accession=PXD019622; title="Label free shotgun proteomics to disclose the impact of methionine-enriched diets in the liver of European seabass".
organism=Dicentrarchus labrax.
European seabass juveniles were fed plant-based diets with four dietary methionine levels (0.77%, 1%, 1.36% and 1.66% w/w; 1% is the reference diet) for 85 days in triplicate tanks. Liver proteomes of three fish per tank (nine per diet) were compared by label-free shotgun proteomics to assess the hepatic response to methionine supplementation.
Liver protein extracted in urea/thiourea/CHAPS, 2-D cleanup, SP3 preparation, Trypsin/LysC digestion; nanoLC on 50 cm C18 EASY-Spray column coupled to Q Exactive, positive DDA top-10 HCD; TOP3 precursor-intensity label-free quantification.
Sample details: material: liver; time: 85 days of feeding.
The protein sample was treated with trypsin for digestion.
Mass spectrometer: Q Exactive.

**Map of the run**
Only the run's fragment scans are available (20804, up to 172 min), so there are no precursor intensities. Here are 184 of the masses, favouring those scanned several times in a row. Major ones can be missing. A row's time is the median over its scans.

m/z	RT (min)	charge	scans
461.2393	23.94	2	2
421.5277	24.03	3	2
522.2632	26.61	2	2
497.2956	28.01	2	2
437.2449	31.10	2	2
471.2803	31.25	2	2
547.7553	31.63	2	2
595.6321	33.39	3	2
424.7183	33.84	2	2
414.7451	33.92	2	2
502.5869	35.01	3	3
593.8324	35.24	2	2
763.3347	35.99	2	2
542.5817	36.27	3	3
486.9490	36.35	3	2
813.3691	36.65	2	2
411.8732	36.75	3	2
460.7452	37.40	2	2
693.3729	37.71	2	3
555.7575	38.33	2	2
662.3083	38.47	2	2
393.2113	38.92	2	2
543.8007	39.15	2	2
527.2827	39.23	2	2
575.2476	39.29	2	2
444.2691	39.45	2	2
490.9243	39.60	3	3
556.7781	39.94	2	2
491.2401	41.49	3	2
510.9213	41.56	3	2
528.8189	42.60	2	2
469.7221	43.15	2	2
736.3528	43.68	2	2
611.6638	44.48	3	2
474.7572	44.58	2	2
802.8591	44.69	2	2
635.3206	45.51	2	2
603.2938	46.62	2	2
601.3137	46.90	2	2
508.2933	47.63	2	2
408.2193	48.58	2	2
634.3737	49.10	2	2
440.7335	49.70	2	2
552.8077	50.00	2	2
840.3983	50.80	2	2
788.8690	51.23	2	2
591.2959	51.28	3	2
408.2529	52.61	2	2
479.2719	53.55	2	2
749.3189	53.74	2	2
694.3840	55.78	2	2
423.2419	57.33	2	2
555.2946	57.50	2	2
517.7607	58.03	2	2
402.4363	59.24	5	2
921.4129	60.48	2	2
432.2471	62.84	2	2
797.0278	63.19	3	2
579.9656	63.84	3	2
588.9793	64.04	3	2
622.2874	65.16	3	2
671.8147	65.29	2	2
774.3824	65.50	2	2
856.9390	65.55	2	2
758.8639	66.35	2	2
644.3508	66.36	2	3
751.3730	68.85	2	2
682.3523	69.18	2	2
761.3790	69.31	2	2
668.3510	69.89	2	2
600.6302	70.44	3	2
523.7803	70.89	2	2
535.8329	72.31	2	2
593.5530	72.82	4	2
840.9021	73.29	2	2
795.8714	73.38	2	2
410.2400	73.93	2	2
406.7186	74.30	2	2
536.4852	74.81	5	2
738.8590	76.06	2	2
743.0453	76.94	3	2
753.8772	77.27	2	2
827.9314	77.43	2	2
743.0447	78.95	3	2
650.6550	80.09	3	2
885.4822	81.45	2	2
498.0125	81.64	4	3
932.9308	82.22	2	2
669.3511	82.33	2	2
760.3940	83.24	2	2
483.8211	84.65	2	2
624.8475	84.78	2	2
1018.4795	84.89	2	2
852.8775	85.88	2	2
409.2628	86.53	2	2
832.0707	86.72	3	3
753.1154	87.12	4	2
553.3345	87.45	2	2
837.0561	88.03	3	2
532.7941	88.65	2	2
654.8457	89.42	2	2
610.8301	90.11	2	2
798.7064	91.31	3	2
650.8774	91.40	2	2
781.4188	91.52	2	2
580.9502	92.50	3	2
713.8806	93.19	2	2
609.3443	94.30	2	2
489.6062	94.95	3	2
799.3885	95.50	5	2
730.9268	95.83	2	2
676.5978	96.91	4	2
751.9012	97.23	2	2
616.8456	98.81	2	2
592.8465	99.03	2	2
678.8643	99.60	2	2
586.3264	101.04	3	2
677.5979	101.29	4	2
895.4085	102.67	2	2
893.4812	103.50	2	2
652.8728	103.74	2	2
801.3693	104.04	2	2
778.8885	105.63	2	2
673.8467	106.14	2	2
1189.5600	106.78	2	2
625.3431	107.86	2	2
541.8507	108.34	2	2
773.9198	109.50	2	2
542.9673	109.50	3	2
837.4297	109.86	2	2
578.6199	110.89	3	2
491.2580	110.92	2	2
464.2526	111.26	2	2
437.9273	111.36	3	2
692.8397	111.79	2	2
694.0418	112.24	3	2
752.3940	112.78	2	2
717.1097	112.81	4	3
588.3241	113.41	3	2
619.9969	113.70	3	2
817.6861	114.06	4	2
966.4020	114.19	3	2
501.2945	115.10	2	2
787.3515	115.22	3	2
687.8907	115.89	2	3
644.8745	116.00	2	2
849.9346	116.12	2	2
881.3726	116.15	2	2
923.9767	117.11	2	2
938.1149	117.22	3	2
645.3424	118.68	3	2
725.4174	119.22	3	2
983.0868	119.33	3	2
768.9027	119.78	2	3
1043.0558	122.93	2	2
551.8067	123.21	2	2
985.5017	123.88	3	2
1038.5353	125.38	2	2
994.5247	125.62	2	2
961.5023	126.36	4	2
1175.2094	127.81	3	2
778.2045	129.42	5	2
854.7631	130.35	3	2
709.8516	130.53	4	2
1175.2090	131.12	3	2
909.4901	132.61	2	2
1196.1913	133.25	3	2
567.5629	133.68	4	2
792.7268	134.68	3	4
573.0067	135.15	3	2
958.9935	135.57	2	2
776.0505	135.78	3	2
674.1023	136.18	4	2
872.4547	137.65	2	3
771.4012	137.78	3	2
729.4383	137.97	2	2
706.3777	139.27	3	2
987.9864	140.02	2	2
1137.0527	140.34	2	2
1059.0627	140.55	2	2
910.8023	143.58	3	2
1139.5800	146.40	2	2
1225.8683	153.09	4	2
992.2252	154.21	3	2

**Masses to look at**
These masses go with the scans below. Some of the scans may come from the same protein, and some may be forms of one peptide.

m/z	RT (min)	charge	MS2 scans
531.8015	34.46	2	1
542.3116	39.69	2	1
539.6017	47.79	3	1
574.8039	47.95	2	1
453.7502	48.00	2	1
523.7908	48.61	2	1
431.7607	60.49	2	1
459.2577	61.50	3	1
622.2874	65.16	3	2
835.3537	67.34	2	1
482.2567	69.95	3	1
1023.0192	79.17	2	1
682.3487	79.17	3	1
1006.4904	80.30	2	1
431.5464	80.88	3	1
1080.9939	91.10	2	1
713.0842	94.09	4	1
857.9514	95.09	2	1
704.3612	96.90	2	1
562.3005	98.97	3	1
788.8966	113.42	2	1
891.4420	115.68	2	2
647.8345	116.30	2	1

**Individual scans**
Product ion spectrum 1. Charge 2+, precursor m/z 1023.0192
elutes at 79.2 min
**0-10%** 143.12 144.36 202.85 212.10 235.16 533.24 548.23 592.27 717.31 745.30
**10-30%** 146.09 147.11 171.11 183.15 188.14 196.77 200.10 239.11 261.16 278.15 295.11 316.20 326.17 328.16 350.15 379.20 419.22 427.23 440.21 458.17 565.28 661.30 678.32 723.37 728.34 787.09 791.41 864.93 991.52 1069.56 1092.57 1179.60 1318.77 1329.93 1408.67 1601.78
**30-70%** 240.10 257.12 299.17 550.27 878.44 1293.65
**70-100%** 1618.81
Peptide: VAQQPLDNSTISLQMGTNK, firm, 99%
Peak annotations:
| m/z | ion |
|---|---|
| 143.12 | a2 |
| 147.11 | y1 |
| 171.11 | b2 |
| 200.10 | AQ internal |
| 257.12 | QQ internal |
| 261.16 | y2 |
| 299.17 | b3 |
| 326.17 | PLD internal |
| 328.16 | AQQ internal |
| 419.22 | y4 |
| 427.23 | b4 |
| 440.21 | PLDN internal |
| 533.24 | y5-NH3 |
| 550.27 | y5 |
| 661.30 | y6-NH3 |
| 678.32 | y6 |
| 791.41 | y7 |
| 864.93 | y16-H2O^2 |
| 878.44 | y8 |
| 991.52 | y9 |
| 1092.57 | y10 |
| 1179.60 | y11 |
| 1293.65 | y12 |
| 1408.67 | y13 |
| 1601.78 | y15-NH3 |
| 1618.81 | y15 |

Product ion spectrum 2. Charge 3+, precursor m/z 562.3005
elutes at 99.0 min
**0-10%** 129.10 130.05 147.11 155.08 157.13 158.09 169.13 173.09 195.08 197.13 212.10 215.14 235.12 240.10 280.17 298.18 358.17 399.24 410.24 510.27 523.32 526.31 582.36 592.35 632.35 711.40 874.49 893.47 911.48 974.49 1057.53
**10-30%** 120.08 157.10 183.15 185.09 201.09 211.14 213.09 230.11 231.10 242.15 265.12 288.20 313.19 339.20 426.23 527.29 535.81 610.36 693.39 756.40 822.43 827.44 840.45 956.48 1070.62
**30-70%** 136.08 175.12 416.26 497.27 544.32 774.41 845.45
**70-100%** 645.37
Peptide: SPLQALTEAETQQLR, firm, 98%
Peak annotations:
| m/z | ion |
|---|---|
| 157.10 | a2 |
| 158.09 | y1-NH3 |
| 173.09 | EA-CO internal |
| 175.12 | y1 |
| 183.15 | PL-CO internal |
| 185.09 | b2 |
| 197.13 | LT-H2O internal |
| 201.09 | EA internal |
| 211.14 | PL internal |
| 212.10 | TQ-H2O internal |
| 213.09 | TE-H2O internal |
| 215.14 | LT internal |
| 230.11 | TQ internal |
| 231.10 | TE internal |
| 242.15 | LQ internal |
| 280.17 | b3-H2O |
| 288.20 | y2 |
| 298.18 | b3 |
| 313.19 | LQA internal |
| 339.20 | PLQ internal |
| 358.17 | TQQ internal |
| 399.24 | y3-NH3 |
| 410.24 | PLQA internal |
| 416.26 | y3 |
| 426.23 | b4 |
| 497.27 | b5 |
| 523.32 | PLQAL internal |
| 526.31 | y4-H2O |
| 527.29 | y4-NH3 |
| 544.32 | y4 |
| 582.36 | a6 |
| 592.35 | b6-H2O |
| 610.36 | b6 |
| 645.37 | y5 |
| 693.39 | b7-H2O |
| 711.40 | b7 |
| 756.40 | y6-H2O |
| 774.41 | y6 |
| 822.43 | b8-H2O |
| 827.44 | y7-H2O |
| 840.45 | b8 |
| 845.45 | y7 |
| 893.47 | b9-H2O |
| 911.48 | b9 |
| 956.48 | y8-H2O |
| 974.49 | y8 |
| 1057.53 | y9-H2O |

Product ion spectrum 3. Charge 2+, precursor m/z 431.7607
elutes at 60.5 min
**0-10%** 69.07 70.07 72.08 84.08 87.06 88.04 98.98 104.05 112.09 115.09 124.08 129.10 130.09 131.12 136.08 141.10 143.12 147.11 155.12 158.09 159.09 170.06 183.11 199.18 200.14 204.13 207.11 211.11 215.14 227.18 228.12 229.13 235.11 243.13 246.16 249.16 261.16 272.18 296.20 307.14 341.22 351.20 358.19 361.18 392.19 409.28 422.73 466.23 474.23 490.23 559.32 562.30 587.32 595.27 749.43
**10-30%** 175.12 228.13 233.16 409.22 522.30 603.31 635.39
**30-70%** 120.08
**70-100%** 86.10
Peptide: INLIYAR, firm, 99%
Peak annotations:
| m/z | ion |
|---|---|
| 86.10 | imm(L/I) |
| 87.06 | imm(N) |
| 112.09 | imm(R-NH3) |
| 136.08 | imm(Y) |
| 158.09 | y1-NH3 |
| 175.12 | y1 |
| 199.18 | LI-CO internal |
| 200.14 | a2 |
| 207.11 | YA-CO internal |
| 211.11 | b2-NH3 |
| 227.18 | LI internal |
| 228.13 | b2 |
| 229.13 | y2-NH3 |
| 235.11 | YA internal |
| 246.16 | y2 |
| 341.22 | b3 |
| 392.19 | y3-NH3 |
| 409.22 | y3 |
| 522.30 | y4 |
| 635.39 | y5 |
| 749.43 | y6 |

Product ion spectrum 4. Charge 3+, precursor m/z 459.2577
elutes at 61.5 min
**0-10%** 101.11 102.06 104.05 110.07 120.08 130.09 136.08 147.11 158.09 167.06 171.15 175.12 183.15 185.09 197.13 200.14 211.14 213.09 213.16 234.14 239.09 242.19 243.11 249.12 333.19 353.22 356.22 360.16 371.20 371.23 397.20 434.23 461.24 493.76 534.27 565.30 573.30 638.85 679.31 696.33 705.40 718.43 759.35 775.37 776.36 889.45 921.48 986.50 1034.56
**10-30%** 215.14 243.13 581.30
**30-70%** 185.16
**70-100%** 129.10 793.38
Peptide: VIELKPDFTSAR, firm, 99%
Peak annotations:
| m/z | ion |
|---|---|
| 101.11 | imm(K) |
| 102.06 | imm(E) |
| 120.08 | imm(F) |
| 158.09 | y1-NH3 |
| 175.12 | y1 |
| 185.09 | PD-CO internal |
| 185.16 | a2 |
| 213.09 | PD internal |
| 213.16 | b2 |
| 215.14 | IE-CO internal |
| 242.19 | LK internal |
| 243.13 | IE internal |
| 249.12 | FT internal |
| 333.19 | y3 |
| 353.22 | ELK-H2O internal |
| 356.22 | IEL internal |
| 360.16 | PDF internal |
| 371.23 | ELK internal |
| 397.20 | y7^2 |
| 434.23 | y4 |
| 461.24 | y8^2 |
| 573.30 | y10-H2O^2 |
| 581.30 | y5 |
| 638.85 | y11^2 |
| 679.31 | y6-NH3 |
| 696.33 | y6 |
| 775.37 | y7-H2O |
| 793.38 | y7 |
| 921.48 | y8 |
| 1034.56 | y9 |

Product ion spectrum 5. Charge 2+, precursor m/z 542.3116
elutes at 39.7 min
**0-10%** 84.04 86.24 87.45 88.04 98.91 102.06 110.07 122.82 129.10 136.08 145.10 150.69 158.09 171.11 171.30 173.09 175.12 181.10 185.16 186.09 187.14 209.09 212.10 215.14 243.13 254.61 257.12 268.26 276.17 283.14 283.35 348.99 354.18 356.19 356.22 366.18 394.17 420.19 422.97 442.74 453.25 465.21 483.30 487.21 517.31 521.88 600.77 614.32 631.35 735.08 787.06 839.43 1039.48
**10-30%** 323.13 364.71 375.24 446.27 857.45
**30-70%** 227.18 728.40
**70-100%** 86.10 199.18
Peptide: LIEPNAAVTR, firm, 99%
Peak annotations:
| m/z | ion |
|---|---|
| 84.04 | imm(E-H2O) |
| 86.10 | imm(L/I) |
| 102.06 | imm(E) |
| 158.09 | y1-NH3 |
| 171.11 | AV internal |
| 175.12 | y1 |
| 186.09 | NA internal |
| 199.18 | a2 |
| 212.10 | PN internal |
| 215.14 | IE-CO internal |
| 227.18 | b2 |
| 243.13 | IE internal |
| 257.12 | NAA internal |
| 276.17 | y2 |
| 283.14 | PNA internal |
| 354.18 | PNAA internal |
| 356.19 | y7-NH3^2 |
| 356.22 | b3 |
| 364.71 | y7^2 |
| 375.24 | y3 |
| 446.27 | y4 |
| 453.25 | PNAAV internal |
| 517.31 | y5 |
| 614.32 | y6-NH3 |
| 631.35 | y6 |
| 728.40 | y7 |
| 839.43 | y8-H2O |
| 857.45 | y8 |

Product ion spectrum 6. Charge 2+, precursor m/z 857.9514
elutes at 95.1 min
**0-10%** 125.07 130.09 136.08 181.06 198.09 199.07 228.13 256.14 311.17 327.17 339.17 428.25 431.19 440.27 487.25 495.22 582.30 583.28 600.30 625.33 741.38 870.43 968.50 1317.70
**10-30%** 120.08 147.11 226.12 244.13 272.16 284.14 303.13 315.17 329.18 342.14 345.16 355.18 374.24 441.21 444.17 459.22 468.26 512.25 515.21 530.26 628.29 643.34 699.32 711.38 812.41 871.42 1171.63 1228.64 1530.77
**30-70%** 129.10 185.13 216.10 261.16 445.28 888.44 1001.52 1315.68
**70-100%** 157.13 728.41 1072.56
Peptide: AISQSGVALC(cam)PWAINK, firm, 99%
Peak annotations:
| m/z | ion |
|---|---|
| 129.10 | y1-H2O |
| 130.09 | y1-NH3 |
| 147.11 | y1 |
| 157.13 | a2 |
| 185.13 | b2 |
| 198.09 | SQ-H2O internal |
| 216.10 | SQ internal |
| 228.13 | IN internal |
| 244.13 | y2-NH3 |
| 256.14 | PW-CO internal |
| 261.16 | y2 |
| 272.16 | b3 |
| 284.14 | PW internal |
| 303.13 | SQS internal |
| 311.17 | ISQ-H2O internal |
| 315.17 | SGVA internal |
| 329.18 | ISQ internal |
| 345.16 | ALC(cam) internal |
| 355.18 | PWA internal |
| 374.24 | y3 |
| 428.25 | y4-NH3 |
| 444.17 | C(cam)PW internal |
| 445.28 | y4 |
| 468.26 | PWAI internal |
| 487.25 | b5 |
| 515.21 | C(cam)PWA internal |
| 582.30 | PWAIN internal |
| 625.33 | b7-H2O |
| 643.34 | b7 |
| 711.38 | y6-NH3 |
| 728.41 | y6 |
| 871.42 | y7-NH3 |
| 888.44 | y7 |
| 1001.52 | y8 |
| 1072.56 | y9 |
| 1171.63 | y10 |
| 1228.64 | y11 |
| 1315.68 | y12 |
| 1530.77 | y14 |

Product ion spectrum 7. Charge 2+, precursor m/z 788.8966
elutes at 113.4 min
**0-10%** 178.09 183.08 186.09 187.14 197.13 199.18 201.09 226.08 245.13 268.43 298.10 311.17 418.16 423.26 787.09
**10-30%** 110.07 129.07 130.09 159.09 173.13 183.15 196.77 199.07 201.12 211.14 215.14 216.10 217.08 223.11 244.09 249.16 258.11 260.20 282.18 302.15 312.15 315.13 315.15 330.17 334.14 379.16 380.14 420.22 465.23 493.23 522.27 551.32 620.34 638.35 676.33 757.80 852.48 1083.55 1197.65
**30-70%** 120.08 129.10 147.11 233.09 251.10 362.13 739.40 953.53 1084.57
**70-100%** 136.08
Peptide: YSELMTLTSQYIK, firm, 99%
Peak annotations:
| m/z | ion |
|---|---|
| 129.10 | y1-H2O |
| 130.09 | y1-NH3 |
| 136.08 | imm(Y) |
| 147.11 | y1 |
| 187.14 | TL-CO internal |
| 197.13 | TL-H2O internal |
| 199.07 | SE-H2O internal |
| 215.14 | TL internal |
| 216.10 | SQ internal |
| 217.08 | SE internal |
| 223.11 | a2 |
| 233.09 | b2-H2O |
| 245.13 | LM internal |
| 251.10 | b2 |
| 260.20 | y2 |
| 312.15 | SEL-H2O internal |
| 330.17 | SEL internal |
| 362.13 | b3-H2O |
| 379.16 | SQY internal |
| 380.14 | b3 |
| 423.26 | y3 |
| 465.23 | a4 |
| 493.23 | b4 |
| 551.32 | y4 |
| 620.34 | y5-H2O |
| 638.35 | y5 |
| 739.40 | y6 |
| 852.48 | y7 |
| 953.53 | y8 |
| 1084.57 | y9 |
| 1197.65 | y10 |

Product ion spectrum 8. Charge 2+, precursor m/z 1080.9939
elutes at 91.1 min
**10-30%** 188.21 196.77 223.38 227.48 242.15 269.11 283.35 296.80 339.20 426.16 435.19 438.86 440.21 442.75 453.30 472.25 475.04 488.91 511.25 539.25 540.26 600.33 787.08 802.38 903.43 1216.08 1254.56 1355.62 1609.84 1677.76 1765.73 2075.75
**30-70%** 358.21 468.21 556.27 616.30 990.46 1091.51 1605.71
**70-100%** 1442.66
Peptide: AGLENAYSTYTSTWGSNPNK, firm, 99%
Peak annotations:
| m/z | ion |
|---|---|
| 242.15 | b3 |
| 358.21 | y3 |
| 468.21 | b5-NH3 |
| 472.25 | y4 |
| 539.25 | b6-NH3 |
| 556.27 | b6 |
| 616.30 | y6 |
| 802.38 | y7 |
| 903.43 | y8 |
| 990.46 | y9 |
| 1091.51 | y10 |
| 1254.56 | y11 |
| 1355.62 | y12 |
| 1442.66 | y13 |
| 1605.71 | y14 |

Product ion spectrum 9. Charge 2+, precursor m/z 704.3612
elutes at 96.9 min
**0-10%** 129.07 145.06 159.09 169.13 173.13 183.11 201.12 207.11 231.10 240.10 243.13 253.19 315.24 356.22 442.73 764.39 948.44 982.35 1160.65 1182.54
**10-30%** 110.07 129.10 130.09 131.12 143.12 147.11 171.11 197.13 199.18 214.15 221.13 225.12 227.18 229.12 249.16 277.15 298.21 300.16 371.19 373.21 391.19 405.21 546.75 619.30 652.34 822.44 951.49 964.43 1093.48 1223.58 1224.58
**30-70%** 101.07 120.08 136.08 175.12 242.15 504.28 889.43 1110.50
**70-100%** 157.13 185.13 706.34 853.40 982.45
Peptide: LALQEFSDLSER, firm, 99%
Peak annotations:
| m/z | ion |
|---|---|
| 101.07 | imm(Q) |
| 120.08 | imm(F) |
| 157.13 | a2 |
| 173.13 | LS-CO internal |
| 175.12 | y1 |
| 183.11 | LS-H2O internal |
| 185.13 | b2 |
| 201.12 | LS internal |
| 214.15 | LQ-CO internal |
| 229.12 | DL internal |
| 242.15 | LQ internal |
| 298.21 | b3 |
| 371.19 | LQE internal |
| 391.19 | y3 |
| 504.28 | y4 |
| 546.75 | y9-H2O^2 |
| 619.30 | y5 |
| 706.34 | y6 |
| 853.40 | y7 |
| 964.43 | y8-H2O |
| 982.45 | y8 |
| 1093.48 | y9-NH3 |
| 1110.50 | y9 |
| 1223.58 | y10 |
| 1224.58 | y10 isotope |

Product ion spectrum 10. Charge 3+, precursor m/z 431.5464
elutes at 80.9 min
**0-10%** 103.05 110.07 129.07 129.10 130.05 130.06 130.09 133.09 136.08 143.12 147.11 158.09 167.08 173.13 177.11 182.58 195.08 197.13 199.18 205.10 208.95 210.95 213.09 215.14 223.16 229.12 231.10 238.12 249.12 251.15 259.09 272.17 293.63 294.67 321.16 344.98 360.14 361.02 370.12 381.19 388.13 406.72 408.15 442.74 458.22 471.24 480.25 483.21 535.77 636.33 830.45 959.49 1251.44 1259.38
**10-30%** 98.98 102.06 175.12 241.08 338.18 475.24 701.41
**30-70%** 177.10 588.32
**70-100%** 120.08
Peptide: GFEEEILHYR, firm, 99%
Peak annotations:
| m/z | ion |
|---|---|
| 102.06 | imm(E) |
| 110.07 | imm(H) |
| 120.08 | imm(F) |
| 136.08 | imm(Y) |
| 158.09 | y1-NH3 |
| 175.12 | y1 |
| 177.10 | a2 |
| 205.10 | b2 |
| 223.16 | LH-CO internal |
| 231.10 | EE-CO internal |
| 238.12 | y3^2 |
| 241.08 | EE-H2O internal |
| 251.15 | LH internal |
| 259.09 | EE internal |
| 294.67 | y4^2 |
| 321.16 | y2-NH3 |
| 338.18 | y2 |
| 370.12 | EEE-H2O internal |
| 388.13 | EEE internal |
| 406.72 | y6-H2O^2 |
| 458.22 | y3-NH3 |
| 471.24 | y7-H2O^2 |
| 475.24 | y3 |
| 480.25 | y7^2 |
| 535.77 | y8-H2O^2 |
| 588.32 | y4 |
| 701.41 | y5 |
| 830.45 | y6 |
| 959.49 | y7 |

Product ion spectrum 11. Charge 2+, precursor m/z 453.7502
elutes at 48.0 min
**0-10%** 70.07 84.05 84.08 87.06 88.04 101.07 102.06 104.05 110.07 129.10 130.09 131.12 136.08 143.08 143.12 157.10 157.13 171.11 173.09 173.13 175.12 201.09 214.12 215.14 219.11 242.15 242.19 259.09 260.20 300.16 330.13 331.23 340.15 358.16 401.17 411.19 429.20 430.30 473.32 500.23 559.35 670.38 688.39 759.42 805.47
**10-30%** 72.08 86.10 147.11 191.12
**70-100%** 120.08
Peptide: FAEEVALK, firm, 99%
Peak annotations:
| m/z | ion |
|---|---|
| 72.08 | imm(V) |
| 84.05 | imm(E-H2O) |
| 84.08 | imm(K-NH3) |
| 86.10 | imm(L/I) |
| 102.06 | imm(E) |
| 120.08 | imm(F) |
| 129.10 | y1-H2O |
| 130.09 | y1-NH3 |
| 143.12 | VA-CO internal |
| 147.11 | y1 |
| 171.11 | VA internal |
| 173.09 | AE-CO internal |
| 191.12 | a2 |
| 201.09 | AE internal |
| 219.11 | b2 |
| 242.19 | y2-H2O |
| 259.09 | EE internal |
| 260.20 | y2 |
| 300.16 | EVA internal |
| 330.13 | AEE internal |
| 331.23 | y3 |
| 340.15 | EEV-H2O internal |
| 358.16 | EEV internal |
| 429.20 | AEEV internal |
| 430.30 | y4 |
| 559.35 | y5 |
| 670.38 | y6-H2O |
| 688.39 | y6 |
| 759.42 | y7 |

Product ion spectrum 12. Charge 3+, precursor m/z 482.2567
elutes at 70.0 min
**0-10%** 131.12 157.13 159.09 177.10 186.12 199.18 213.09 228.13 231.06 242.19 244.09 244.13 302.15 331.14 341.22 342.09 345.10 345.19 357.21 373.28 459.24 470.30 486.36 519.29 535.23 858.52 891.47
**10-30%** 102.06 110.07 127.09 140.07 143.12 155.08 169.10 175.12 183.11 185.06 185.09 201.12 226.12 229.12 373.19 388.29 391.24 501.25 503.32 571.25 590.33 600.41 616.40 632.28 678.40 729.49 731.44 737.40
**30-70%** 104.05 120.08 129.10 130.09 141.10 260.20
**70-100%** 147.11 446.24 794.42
Peptide: LDDNEELIDKLK, firm, 99%
Peak annotations:
| m/z | ion |
|---|---|
| 102.06 | imm(E) |
| 129.10 | y1-H2O |
| 130.09 | y1-NH3 |
| 147.11 | y1 |
| 201.12 | a2 |
| 229.12 | b2 |
| 242.19 | y2-H2O |
| 260.20 | y2 |
| 345.10 | DDN internal |
| 357.21 | IDK internal |
| 388.29 | y3 |
| 470.30 | LIDK internal |
| 503.32 | y4 |
| 616.40 | y5 |
| 729.49 | y6 |
| 858.52 | y7 |

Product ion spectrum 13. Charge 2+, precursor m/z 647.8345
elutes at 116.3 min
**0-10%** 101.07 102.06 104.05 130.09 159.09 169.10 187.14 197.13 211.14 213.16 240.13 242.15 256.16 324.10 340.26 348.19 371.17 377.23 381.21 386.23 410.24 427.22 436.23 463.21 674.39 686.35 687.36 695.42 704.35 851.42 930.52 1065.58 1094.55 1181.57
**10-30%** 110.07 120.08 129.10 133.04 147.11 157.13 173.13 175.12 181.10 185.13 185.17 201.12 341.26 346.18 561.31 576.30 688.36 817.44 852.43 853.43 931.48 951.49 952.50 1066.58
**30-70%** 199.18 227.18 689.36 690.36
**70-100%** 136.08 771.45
Peptide: LSYC(cam)PLSLWR, firm, 99%
Peak annotations:
| m/z | ion |
|---|---|
| 133.04 | imm(C(cam)) |
| 136.08 | imm(Y) |
| 159.09 | imm(W) |
| 173.13 | a2 |
| 175.12 | y1 |
| 201.12 | b2 |
| 346.18 | b3-H2O |
| 371.17 | C(cam)PL internal |
| 377.23 | y6-H2O^2 |
| 386.23 | y6^2 |
| 561.31 | y4 |
| 674.39 | y5 |
| 771.45 | y6 |
| 931.48 | y7 |
| 1094.55 | y8 |
| 1181.57 | y9 |
Looks chimeric with: IAAATIGNANILLQIDNSK, 3+, precursor 647.37. Ions: y1 147.11, b2 185.13, b3 256.16, y3 348.19, y4 463.21, y5 576.30, y6 704.35, y7 817.44, y8 930.52

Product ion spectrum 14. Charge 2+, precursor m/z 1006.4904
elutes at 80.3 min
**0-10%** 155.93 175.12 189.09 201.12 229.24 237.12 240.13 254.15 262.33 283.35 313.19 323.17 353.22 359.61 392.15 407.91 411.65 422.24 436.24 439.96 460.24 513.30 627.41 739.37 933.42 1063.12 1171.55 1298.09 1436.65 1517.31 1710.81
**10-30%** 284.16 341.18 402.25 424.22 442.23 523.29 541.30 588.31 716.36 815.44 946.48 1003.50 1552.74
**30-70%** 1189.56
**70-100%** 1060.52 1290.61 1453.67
Peptide: TSLGTVYTEGGMVQGENIR, firm, 99%
Peak annotations:
| m/z | ion |
|---|---|
| 175.12 | y1 |
| 189.09 | b2 |
| 201.12 | SL internal |
| 284.16 | b3-H2O |
| 341.18 | b4-H2O |
| 402.25 | y3 |
| 442.23 | b5-H2O |
| 460.24 | b5 |
| 541.30 | b6-H2O |
| 588.31 | y5 |
| 716.36 | y6 |
| 815.44 | y7 |
| 946.48 | y8 |
| 1003.50 | y9 |
| 1060.52 | y10 |
| 1171.55 | y11-H2O |
| 1189.56 | y11 |
| 1290.61 | y12 |
| 1436.65 | y13-NH3 |
| 1453.67 | y13 |
| 1552.74 | y14 |
| 1710.81 | y16 |

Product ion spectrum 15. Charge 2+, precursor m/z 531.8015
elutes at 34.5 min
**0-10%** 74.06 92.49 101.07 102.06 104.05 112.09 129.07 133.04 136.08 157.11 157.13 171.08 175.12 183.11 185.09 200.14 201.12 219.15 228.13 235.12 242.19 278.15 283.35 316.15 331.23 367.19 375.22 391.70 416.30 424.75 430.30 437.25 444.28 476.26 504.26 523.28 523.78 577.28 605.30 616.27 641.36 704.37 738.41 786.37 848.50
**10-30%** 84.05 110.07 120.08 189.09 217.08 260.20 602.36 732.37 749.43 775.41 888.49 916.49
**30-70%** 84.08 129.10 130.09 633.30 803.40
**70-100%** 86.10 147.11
Relative to scan 11, the neutral mass is about 156.10 Da heavier. Shared peaks include that scan's y1, y2, y3 and y4.
Peptide: RFAEEVALK, firm, 99%
Peak annotations:
| m/z | ion |
|---|---|
| 84.05 | imm(E-H2O) |
| 84.08 | imm(K-NH3) |
| 86.10 | imm(L/I) |
| 102.06 | imm(E) |
| 112.09 | imm(R-NH3) |
| 120.08 | imm(F) |
| 129.10 | y1-H2O |
| 130.09 | y1-NH3 |
| 147.11 | y1 |
| 242.19 | y2-H2O |
| 260.20 | y2 |
| 331.23 | y3 |
| 430.30 | y4 |
| 476.26 | a4 |
| 504.26 | b4 |
| 523.28 | precursor-NH3^2 |
| 605.30 | a5 |
| 616.27 | b5-NH3 |
| 633.30 | b5 |
| 704.37 | a6 |
| 732.37 | b6 |
| 775.41 | a7 |
| 786.37 | b7-NH3 |
| 803.40 | b7 |
| 888.49 | a8 |
| 916.49 | b8 |
Looks chimeric with: SEVFGELRK, 2+, precursor 532.79. Ions: b2 217.08, b3 316.15, y3 416.30, y5 602.36, y6 749.43, y7 848.50

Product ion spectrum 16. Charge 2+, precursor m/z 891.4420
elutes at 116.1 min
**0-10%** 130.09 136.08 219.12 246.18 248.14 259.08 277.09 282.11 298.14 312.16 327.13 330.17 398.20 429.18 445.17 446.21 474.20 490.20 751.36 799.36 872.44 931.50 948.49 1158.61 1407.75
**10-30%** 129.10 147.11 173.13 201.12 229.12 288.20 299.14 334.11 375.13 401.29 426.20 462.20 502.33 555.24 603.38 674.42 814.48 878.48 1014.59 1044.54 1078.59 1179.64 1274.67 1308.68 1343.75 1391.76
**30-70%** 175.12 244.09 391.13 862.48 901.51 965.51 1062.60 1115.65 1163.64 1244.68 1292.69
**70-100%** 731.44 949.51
Peptide: no reliable match

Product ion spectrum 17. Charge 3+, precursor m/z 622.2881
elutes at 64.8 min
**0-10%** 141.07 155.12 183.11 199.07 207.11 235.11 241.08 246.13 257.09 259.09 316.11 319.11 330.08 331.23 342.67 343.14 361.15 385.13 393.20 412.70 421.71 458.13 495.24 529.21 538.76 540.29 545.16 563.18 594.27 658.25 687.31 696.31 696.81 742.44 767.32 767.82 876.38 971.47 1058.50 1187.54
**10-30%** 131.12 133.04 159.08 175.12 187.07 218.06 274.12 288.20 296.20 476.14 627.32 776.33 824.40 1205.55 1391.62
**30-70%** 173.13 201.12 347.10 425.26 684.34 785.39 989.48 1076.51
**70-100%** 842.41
Peptide: none found

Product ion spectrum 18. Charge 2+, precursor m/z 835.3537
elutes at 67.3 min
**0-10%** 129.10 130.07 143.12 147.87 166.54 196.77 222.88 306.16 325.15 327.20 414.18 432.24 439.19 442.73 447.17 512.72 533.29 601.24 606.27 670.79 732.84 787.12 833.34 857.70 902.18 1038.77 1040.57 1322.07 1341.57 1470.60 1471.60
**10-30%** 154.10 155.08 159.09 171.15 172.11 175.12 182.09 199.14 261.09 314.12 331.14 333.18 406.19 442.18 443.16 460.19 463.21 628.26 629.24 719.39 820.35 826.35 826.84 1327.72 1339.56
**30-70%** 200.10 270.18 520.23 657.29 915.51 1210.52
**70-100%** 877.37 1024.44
Peptide: QAMEWFGYHGGAC(cam)R, firm, 99%
Peak annotations:
| m/z | ion |
|---|---|
| 159.09 | imm(W) |
| 172.11 | a2 |
| 175.12 | y1 |
| 182.09 | b2-H2O |
| 200.10 | b2 |
| 261.09 | ME internal |
| 314.12 | b3-NH3 |
| 331.14 | b3 |
| 406.19 | y3 |
| 439.19 | y8^2 |
| 442.18 | b4-H2O |
| 443.16 | b4-NH3 |
| 447.17 | MEW internal |
| 460.19 | b4 |
| 463.21 | y4 |
| 512.72 | y9^2 |
| 520.23 | y5 |
| 628.26 | b5-H2O |
| 629.24 | b5-NH3 |
| 657.29 | y6 |
| 820.35 | y7 |
| 826.35 | precursor-H2O^2 |
| 826.84 | precursor-NH3^2 |
| 877.37 | y8 |
| 1024.44 | y9 |
| 1210.52 | y10 |
| 1339.56 | y11 |
| 1470.60 | y12 |
| 1471.60 | y12 isotope |

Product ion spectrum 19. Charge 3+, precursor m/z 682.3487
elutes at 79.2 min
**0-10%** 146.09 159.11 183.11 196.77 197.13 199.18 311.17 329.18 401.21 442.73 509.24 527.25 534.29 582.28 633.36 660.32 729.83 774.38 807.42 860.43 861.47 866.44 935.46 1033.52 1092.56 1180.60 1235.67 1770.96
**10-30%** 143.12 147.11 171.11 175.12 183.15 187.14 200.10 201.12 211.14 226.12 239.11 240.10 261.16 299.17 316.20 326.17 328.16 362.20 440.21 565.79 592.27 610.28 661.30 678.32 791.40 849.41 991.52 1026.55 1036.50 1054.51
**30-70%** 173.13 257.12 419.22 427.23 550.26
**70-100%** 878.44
The same neutral mass as scan 1, in a different charge state and at about the same time. Shared peaks include scan 1's y2, y4, y5, y6, y7, y8, y9 and y10.
Peptide: VAQQPLDNSTISLQMGTNK, firm, 99%
Peak annotations:
| m/z | ion |
|---|---|
| 143.12 | a2 |
| 147.11 | y1 |
| 171.11 | b2 |
| 173.13 | IS-CO internal |
| 183.11 | IS-H2O internal |
| 183.15 | PL-CO internal |
| 200.10 | AQ internal |
| 201.12 | IS internal |
| 211.14 | PL internal |
| 226.12 | QP internal |
| 257.12 | QQ internal |
| 261.16 | y2 |
| 299.17 | b3 |
| 311.17 | SLQ-H2O internal |
| 326.17 | PLD internal |
| 328.16 | AQQ internal |
| 329.18 | SLQ internal |
| 362.20 | y3 |
| 401.21 | y4-H2O |
| 419.22 | y4 |
| 427.23 | b4 |
| 440.21 | PLDN internal |
| 527.25 | PLDNS internal |
| 550.26 | y5 |
| 660.32 | y6-H2O |
| 661.30 | y6-NH3 |
| 678.32 | y6 |
| 774.38 | y7-NH3 |
| 791.40 | y7 |
| 849.41 | b8-NH3 |
| 860.43 | y8-H2O |
| 866.44 | b8 |
| 878.44 | y8 |
| 935.46 | b9-H2O |
| 991.52 | y9 |
| 1036.50 | b10-H2O |
| 1054.51 | b10 |
| 1092.56 | y10 |

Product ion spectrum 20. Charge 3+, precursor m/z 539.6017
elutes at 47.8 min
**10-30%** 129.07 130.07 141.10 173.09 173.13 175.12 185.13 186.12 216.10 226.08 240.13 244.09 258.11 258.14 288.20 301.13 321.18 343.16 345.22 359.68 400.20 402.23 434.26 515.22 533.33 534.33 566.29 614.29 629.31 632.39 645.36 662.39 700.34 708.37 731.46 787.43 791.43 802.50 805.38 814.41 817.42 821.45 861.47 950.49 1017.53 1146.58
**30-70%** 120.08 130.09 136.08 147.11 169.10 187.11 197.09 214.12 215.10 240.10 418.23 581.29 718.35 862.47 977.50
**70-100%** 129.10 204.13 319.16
Peptide: VNEQESLVHYVN(deam)GK, firm, 99%
Peak annotations:
| m/z | ion |
|---|---|
| 129.10 | y1-H2O |
| 130.09 | y1-NH3 |
| 136.08 | imm(Y) |
| 147.11 | y1 |
| 186.12 | a2 |
| 187.11 | y2-NH3 |
| 197.09 | b2-NH3 |
| 204.13 | y2 |
| 214.12 | b2 |
| 215.10 | VN(deam) internal |
| 216.10 | NE-CO internal |
| 226.08 | NE-H2O internal |
| 240.10 | EQ-H2O internal |
| 244.09 | NE internal |
| 258.11 | EQ internal |
| 301.13 | HY internal |
| 319.16 | y3 |
| 343.16 | b3 |
| 359.68 | y6^2 |
| 400.20 | VHY internal |
| 418.23 | y4 |
| 515.22 | HYVN(deam) internal |
| 581.29 | y5 |
| 629.31 | y11-NH3^2 |
| 718.35 | y6 |
| 817.42 | y7 |
| 1017.53 | y9 |
| 1146.58 | y10 |

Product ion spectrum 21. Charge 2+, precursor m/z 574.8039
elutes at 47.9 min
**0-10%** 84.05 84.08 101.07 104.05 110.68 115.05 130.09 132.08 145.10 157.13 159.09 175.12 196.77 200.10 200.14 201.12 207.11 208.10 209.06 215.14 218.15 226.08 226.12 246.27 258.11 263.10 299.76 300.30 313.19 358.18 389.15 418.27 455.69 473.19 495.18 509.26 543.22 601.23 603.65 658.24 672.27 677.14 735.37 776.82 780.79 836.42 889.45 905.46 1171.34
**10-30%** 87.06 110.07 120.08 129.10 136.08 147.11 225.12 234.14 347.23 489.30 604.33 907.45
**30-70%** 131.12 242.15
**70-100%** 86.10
Peptide: LQATMDAALSK, firm, 99%
Peak annotations:
| m/z | ion |
|---|---|
| 84.05 | imm(Q-NH3) |
| 84.08 | imm(K-NH3) |
| 86.10 | imm(L/I) |
| 101.07 | imm(Q) |
| 104.05 | imm(M) |
| 129.10 | y1-H2O |
| 130.09 | y1-NH3 |
| 147.11 | y1 |
| 200.10 | QA internal |
| 201.12 | LS internal |
| 225.12 | b2-NH3 |
| 234.14 | y2 |
| 242.15 | b2 |
| 258.11 | DAA internal |
| 313.19 | b3 |
| 347.23 | y3 |
| 389.15 | MDAA internal |
| 418.27 | y4 |
| 489.30 | y5 |
| 509.26 | y10-H2O^2 |
| 604.33 | y6 |
| 735.37 | y7 |
| 836.42 | y8 |
| 889.45 | y9-H2O |
| 907.45 | y9 |

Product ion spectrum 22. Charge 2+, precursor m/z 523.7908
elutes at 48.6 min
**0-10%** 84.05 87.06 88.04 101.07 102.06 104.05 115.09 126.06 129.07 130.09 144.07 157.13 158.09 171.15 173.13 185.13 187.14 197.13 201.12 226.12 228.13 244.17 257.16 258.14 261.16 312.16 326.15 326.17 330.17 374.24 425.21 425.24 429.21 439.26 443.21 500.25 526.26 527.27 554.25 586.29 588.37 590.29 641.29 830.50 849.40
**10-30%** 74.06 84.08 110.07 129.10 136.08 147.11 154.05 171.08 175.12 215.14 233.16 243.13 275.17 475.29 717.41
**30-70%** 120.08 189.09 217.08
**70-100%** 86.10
Peptide: SELELTVQK, firm, 99%
Peak annotations:
| m/z | ion |
|---|---|
| 74.06 | imm(T) |
| 84.05 | imm(E-H2O) |
| 84.08 | imm(K-NH3) |
| 86.10 | imm(L/I) |
| 101.07 | imm(Q) |
| 102.06 | imm(E) |
| 129.10 | y1-H2O |
| 130.09 | y1-NH3 |
| 147.11 | y1 |
| 173.13 | TV-CO internal |
| 187.14 | LT-CO internal |
| 189.09 | a2 |
| 197.13 | LT-H2O internal |
| 201.12 | TV internal |
| 215.14 | LT internal |
| 217.08 | b2 |
| 228.13 | VQ internal |
| 243.13 | EL internal |
| 257.16 | y2-H2O |
| 258.14 | y2-NH3 |
| 275.17 | y2 |
| 312.16 | b3-H2O |
| 330.17 | b3 |
| 374.24 | y3 |
| 475.29 | y4 |
| 588.37 | y5 |
| 717.41 | y6 |
| 830.50 | y7 |

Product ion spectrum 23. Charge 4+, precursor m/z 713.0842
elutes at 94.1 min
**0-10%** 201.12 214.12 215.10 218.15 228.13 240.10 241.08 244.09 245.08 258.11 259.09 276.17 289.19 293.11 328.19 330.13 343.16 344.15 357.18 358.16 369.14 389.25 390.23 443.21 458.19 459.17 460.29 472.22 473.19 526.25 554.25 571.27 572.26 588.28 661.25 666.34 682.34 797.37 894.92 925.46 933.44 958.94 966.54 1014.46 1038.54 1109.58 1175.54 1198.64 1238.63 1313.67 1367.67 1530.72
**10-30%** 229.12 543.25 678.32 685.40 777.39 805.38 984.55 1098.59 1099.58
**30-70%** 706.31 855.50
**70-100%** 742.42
Peptide: DRAEAYVQEEQYEEAIKDYETAAK, firm, 99%
Peak annotations:
| m/z | ion |
|---|---|
| 201.12 | y2-NH3 |
| 218.15 | y2 |
| 289.19 | y3 |
| 330.13 | EEA internal |
| 357.18 | VQE internal |
| 390.23 | y4 |
| 443.21 | EEAI internal |
| 472.22 | b4 |
| 543.25 | b5 |
| 678.32 | a6 |
| 682.34 | y6 |
| 706.31 | b6 |
| 777.39 | a7 |
| 797.37 | y7 |
| 805.38 | b7 |
| 925.46 | y8 |
| 933.44 | b8 |
| 958.94 | y16^2 |
| 1014.46 | y17-NH3^2 |
| 1038.54 | y9 |
| 1109.58 | y10 |
| 1238.63 | y11 |
| 1367.67 | y12 |
| 1530.72 | y13 |
Looks chimeric with: IDVNEIGPQALTR, 2+, precursor 713.39. Ions: b2 229.12, y2 276.17, b3 328.19, y3 389.25, y4 460.29, b5 571.27, y6 685.40, y7 742.42, y8 855.50, y9 984.55, y10 1098.59

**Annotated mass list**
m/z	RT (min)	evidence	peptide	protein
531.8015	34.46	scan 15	RFAEEVALK	CEL
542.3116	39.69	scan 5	LIEPNAAVTR	hoga1
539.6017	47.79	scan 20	VNEQESLVHYVN(deam)GK	mao
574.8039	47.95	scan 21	LQATMDAALSK	plecb
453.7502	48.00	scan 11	FAEEVALK	CEL
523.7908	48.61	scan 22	SELELTVQK	plecb
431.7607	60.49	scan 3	INLIYAR	ech1
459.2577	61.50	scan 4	VIELKPDFTSAR	dnajc3a
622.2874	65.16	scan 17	unknown	-
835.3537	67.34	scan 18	QAMEWFGYHGGAC(cam)R	hoga1
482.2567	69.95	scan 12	LDDNEELIDKLK	srp54
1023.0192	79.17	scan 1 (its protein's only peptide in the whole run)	VAQQPLDNSTISLQMGTNK	Calponin (A0A8P4KNC0) (rests on one peptide)
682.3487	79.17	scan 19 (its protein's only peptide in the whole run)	VAQQPLDNSTISLQMGTNK	Calponin (A0A8P4KNC0) (rests on one peptide)
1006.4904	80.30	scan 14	TSLGTVYTEGGMVQGENIR	CEL
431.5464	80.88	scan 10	GFEEEILHYR	RAD50 homolog, double strand break repair protein (A0A8C4E4H1)
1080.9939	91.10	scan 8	AGLENAYSTYTSTWGSNPNK	CEL
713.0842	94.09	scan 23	DRAEAYVQEEQYEEAIKDYETAAK	dnajc3a
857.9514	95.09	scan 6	AISQSGVALC(cam)PWAINK	CEL
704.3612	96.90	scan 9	LALQEFSDLSER	cdc42bpb
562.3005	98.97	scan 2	SPLQALTEAETQQLR	hoga1
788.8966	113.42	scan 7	YSELMTLTSQYIK	plecb
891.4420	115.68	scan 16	unknown	-
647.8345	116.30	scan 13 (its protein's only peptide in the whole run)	LSYC(cam)PLSLWR	clptm1 (rests on one peptide)

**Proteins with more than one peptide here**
- Scans 2, 5 and 18: 3 peptides of 4-hydroxy-2-oxoglutarate aldolase, mitochondrial (hoga1, A0A8C4DU53). These scans cover residues 273-282 and 291-319 of its 328 residues.
- Scans 4 and 23: 2 peptides of DnaJ homolog subfamily C member 3 (dnajc3a, A0A8P4KNF2). These scans cover residues 102-113 and 350-373 of its 505 residues.
- Scans 6, 8, 11, 14 and 15: 5 peptides of Carboxylic ester hydrolase (CEL, A0A172EAK8). These scans cover residues 20-38, 233-248, 252-260 and 374-393 of its 555 residues.
- Scans 7, 21 and 22: 3 peptides of Plectin b (plecb, A0A8C4DZ82). These scans cover residues 2212-2220, 2470-2482 and 3683-3693 of its 5660 residues.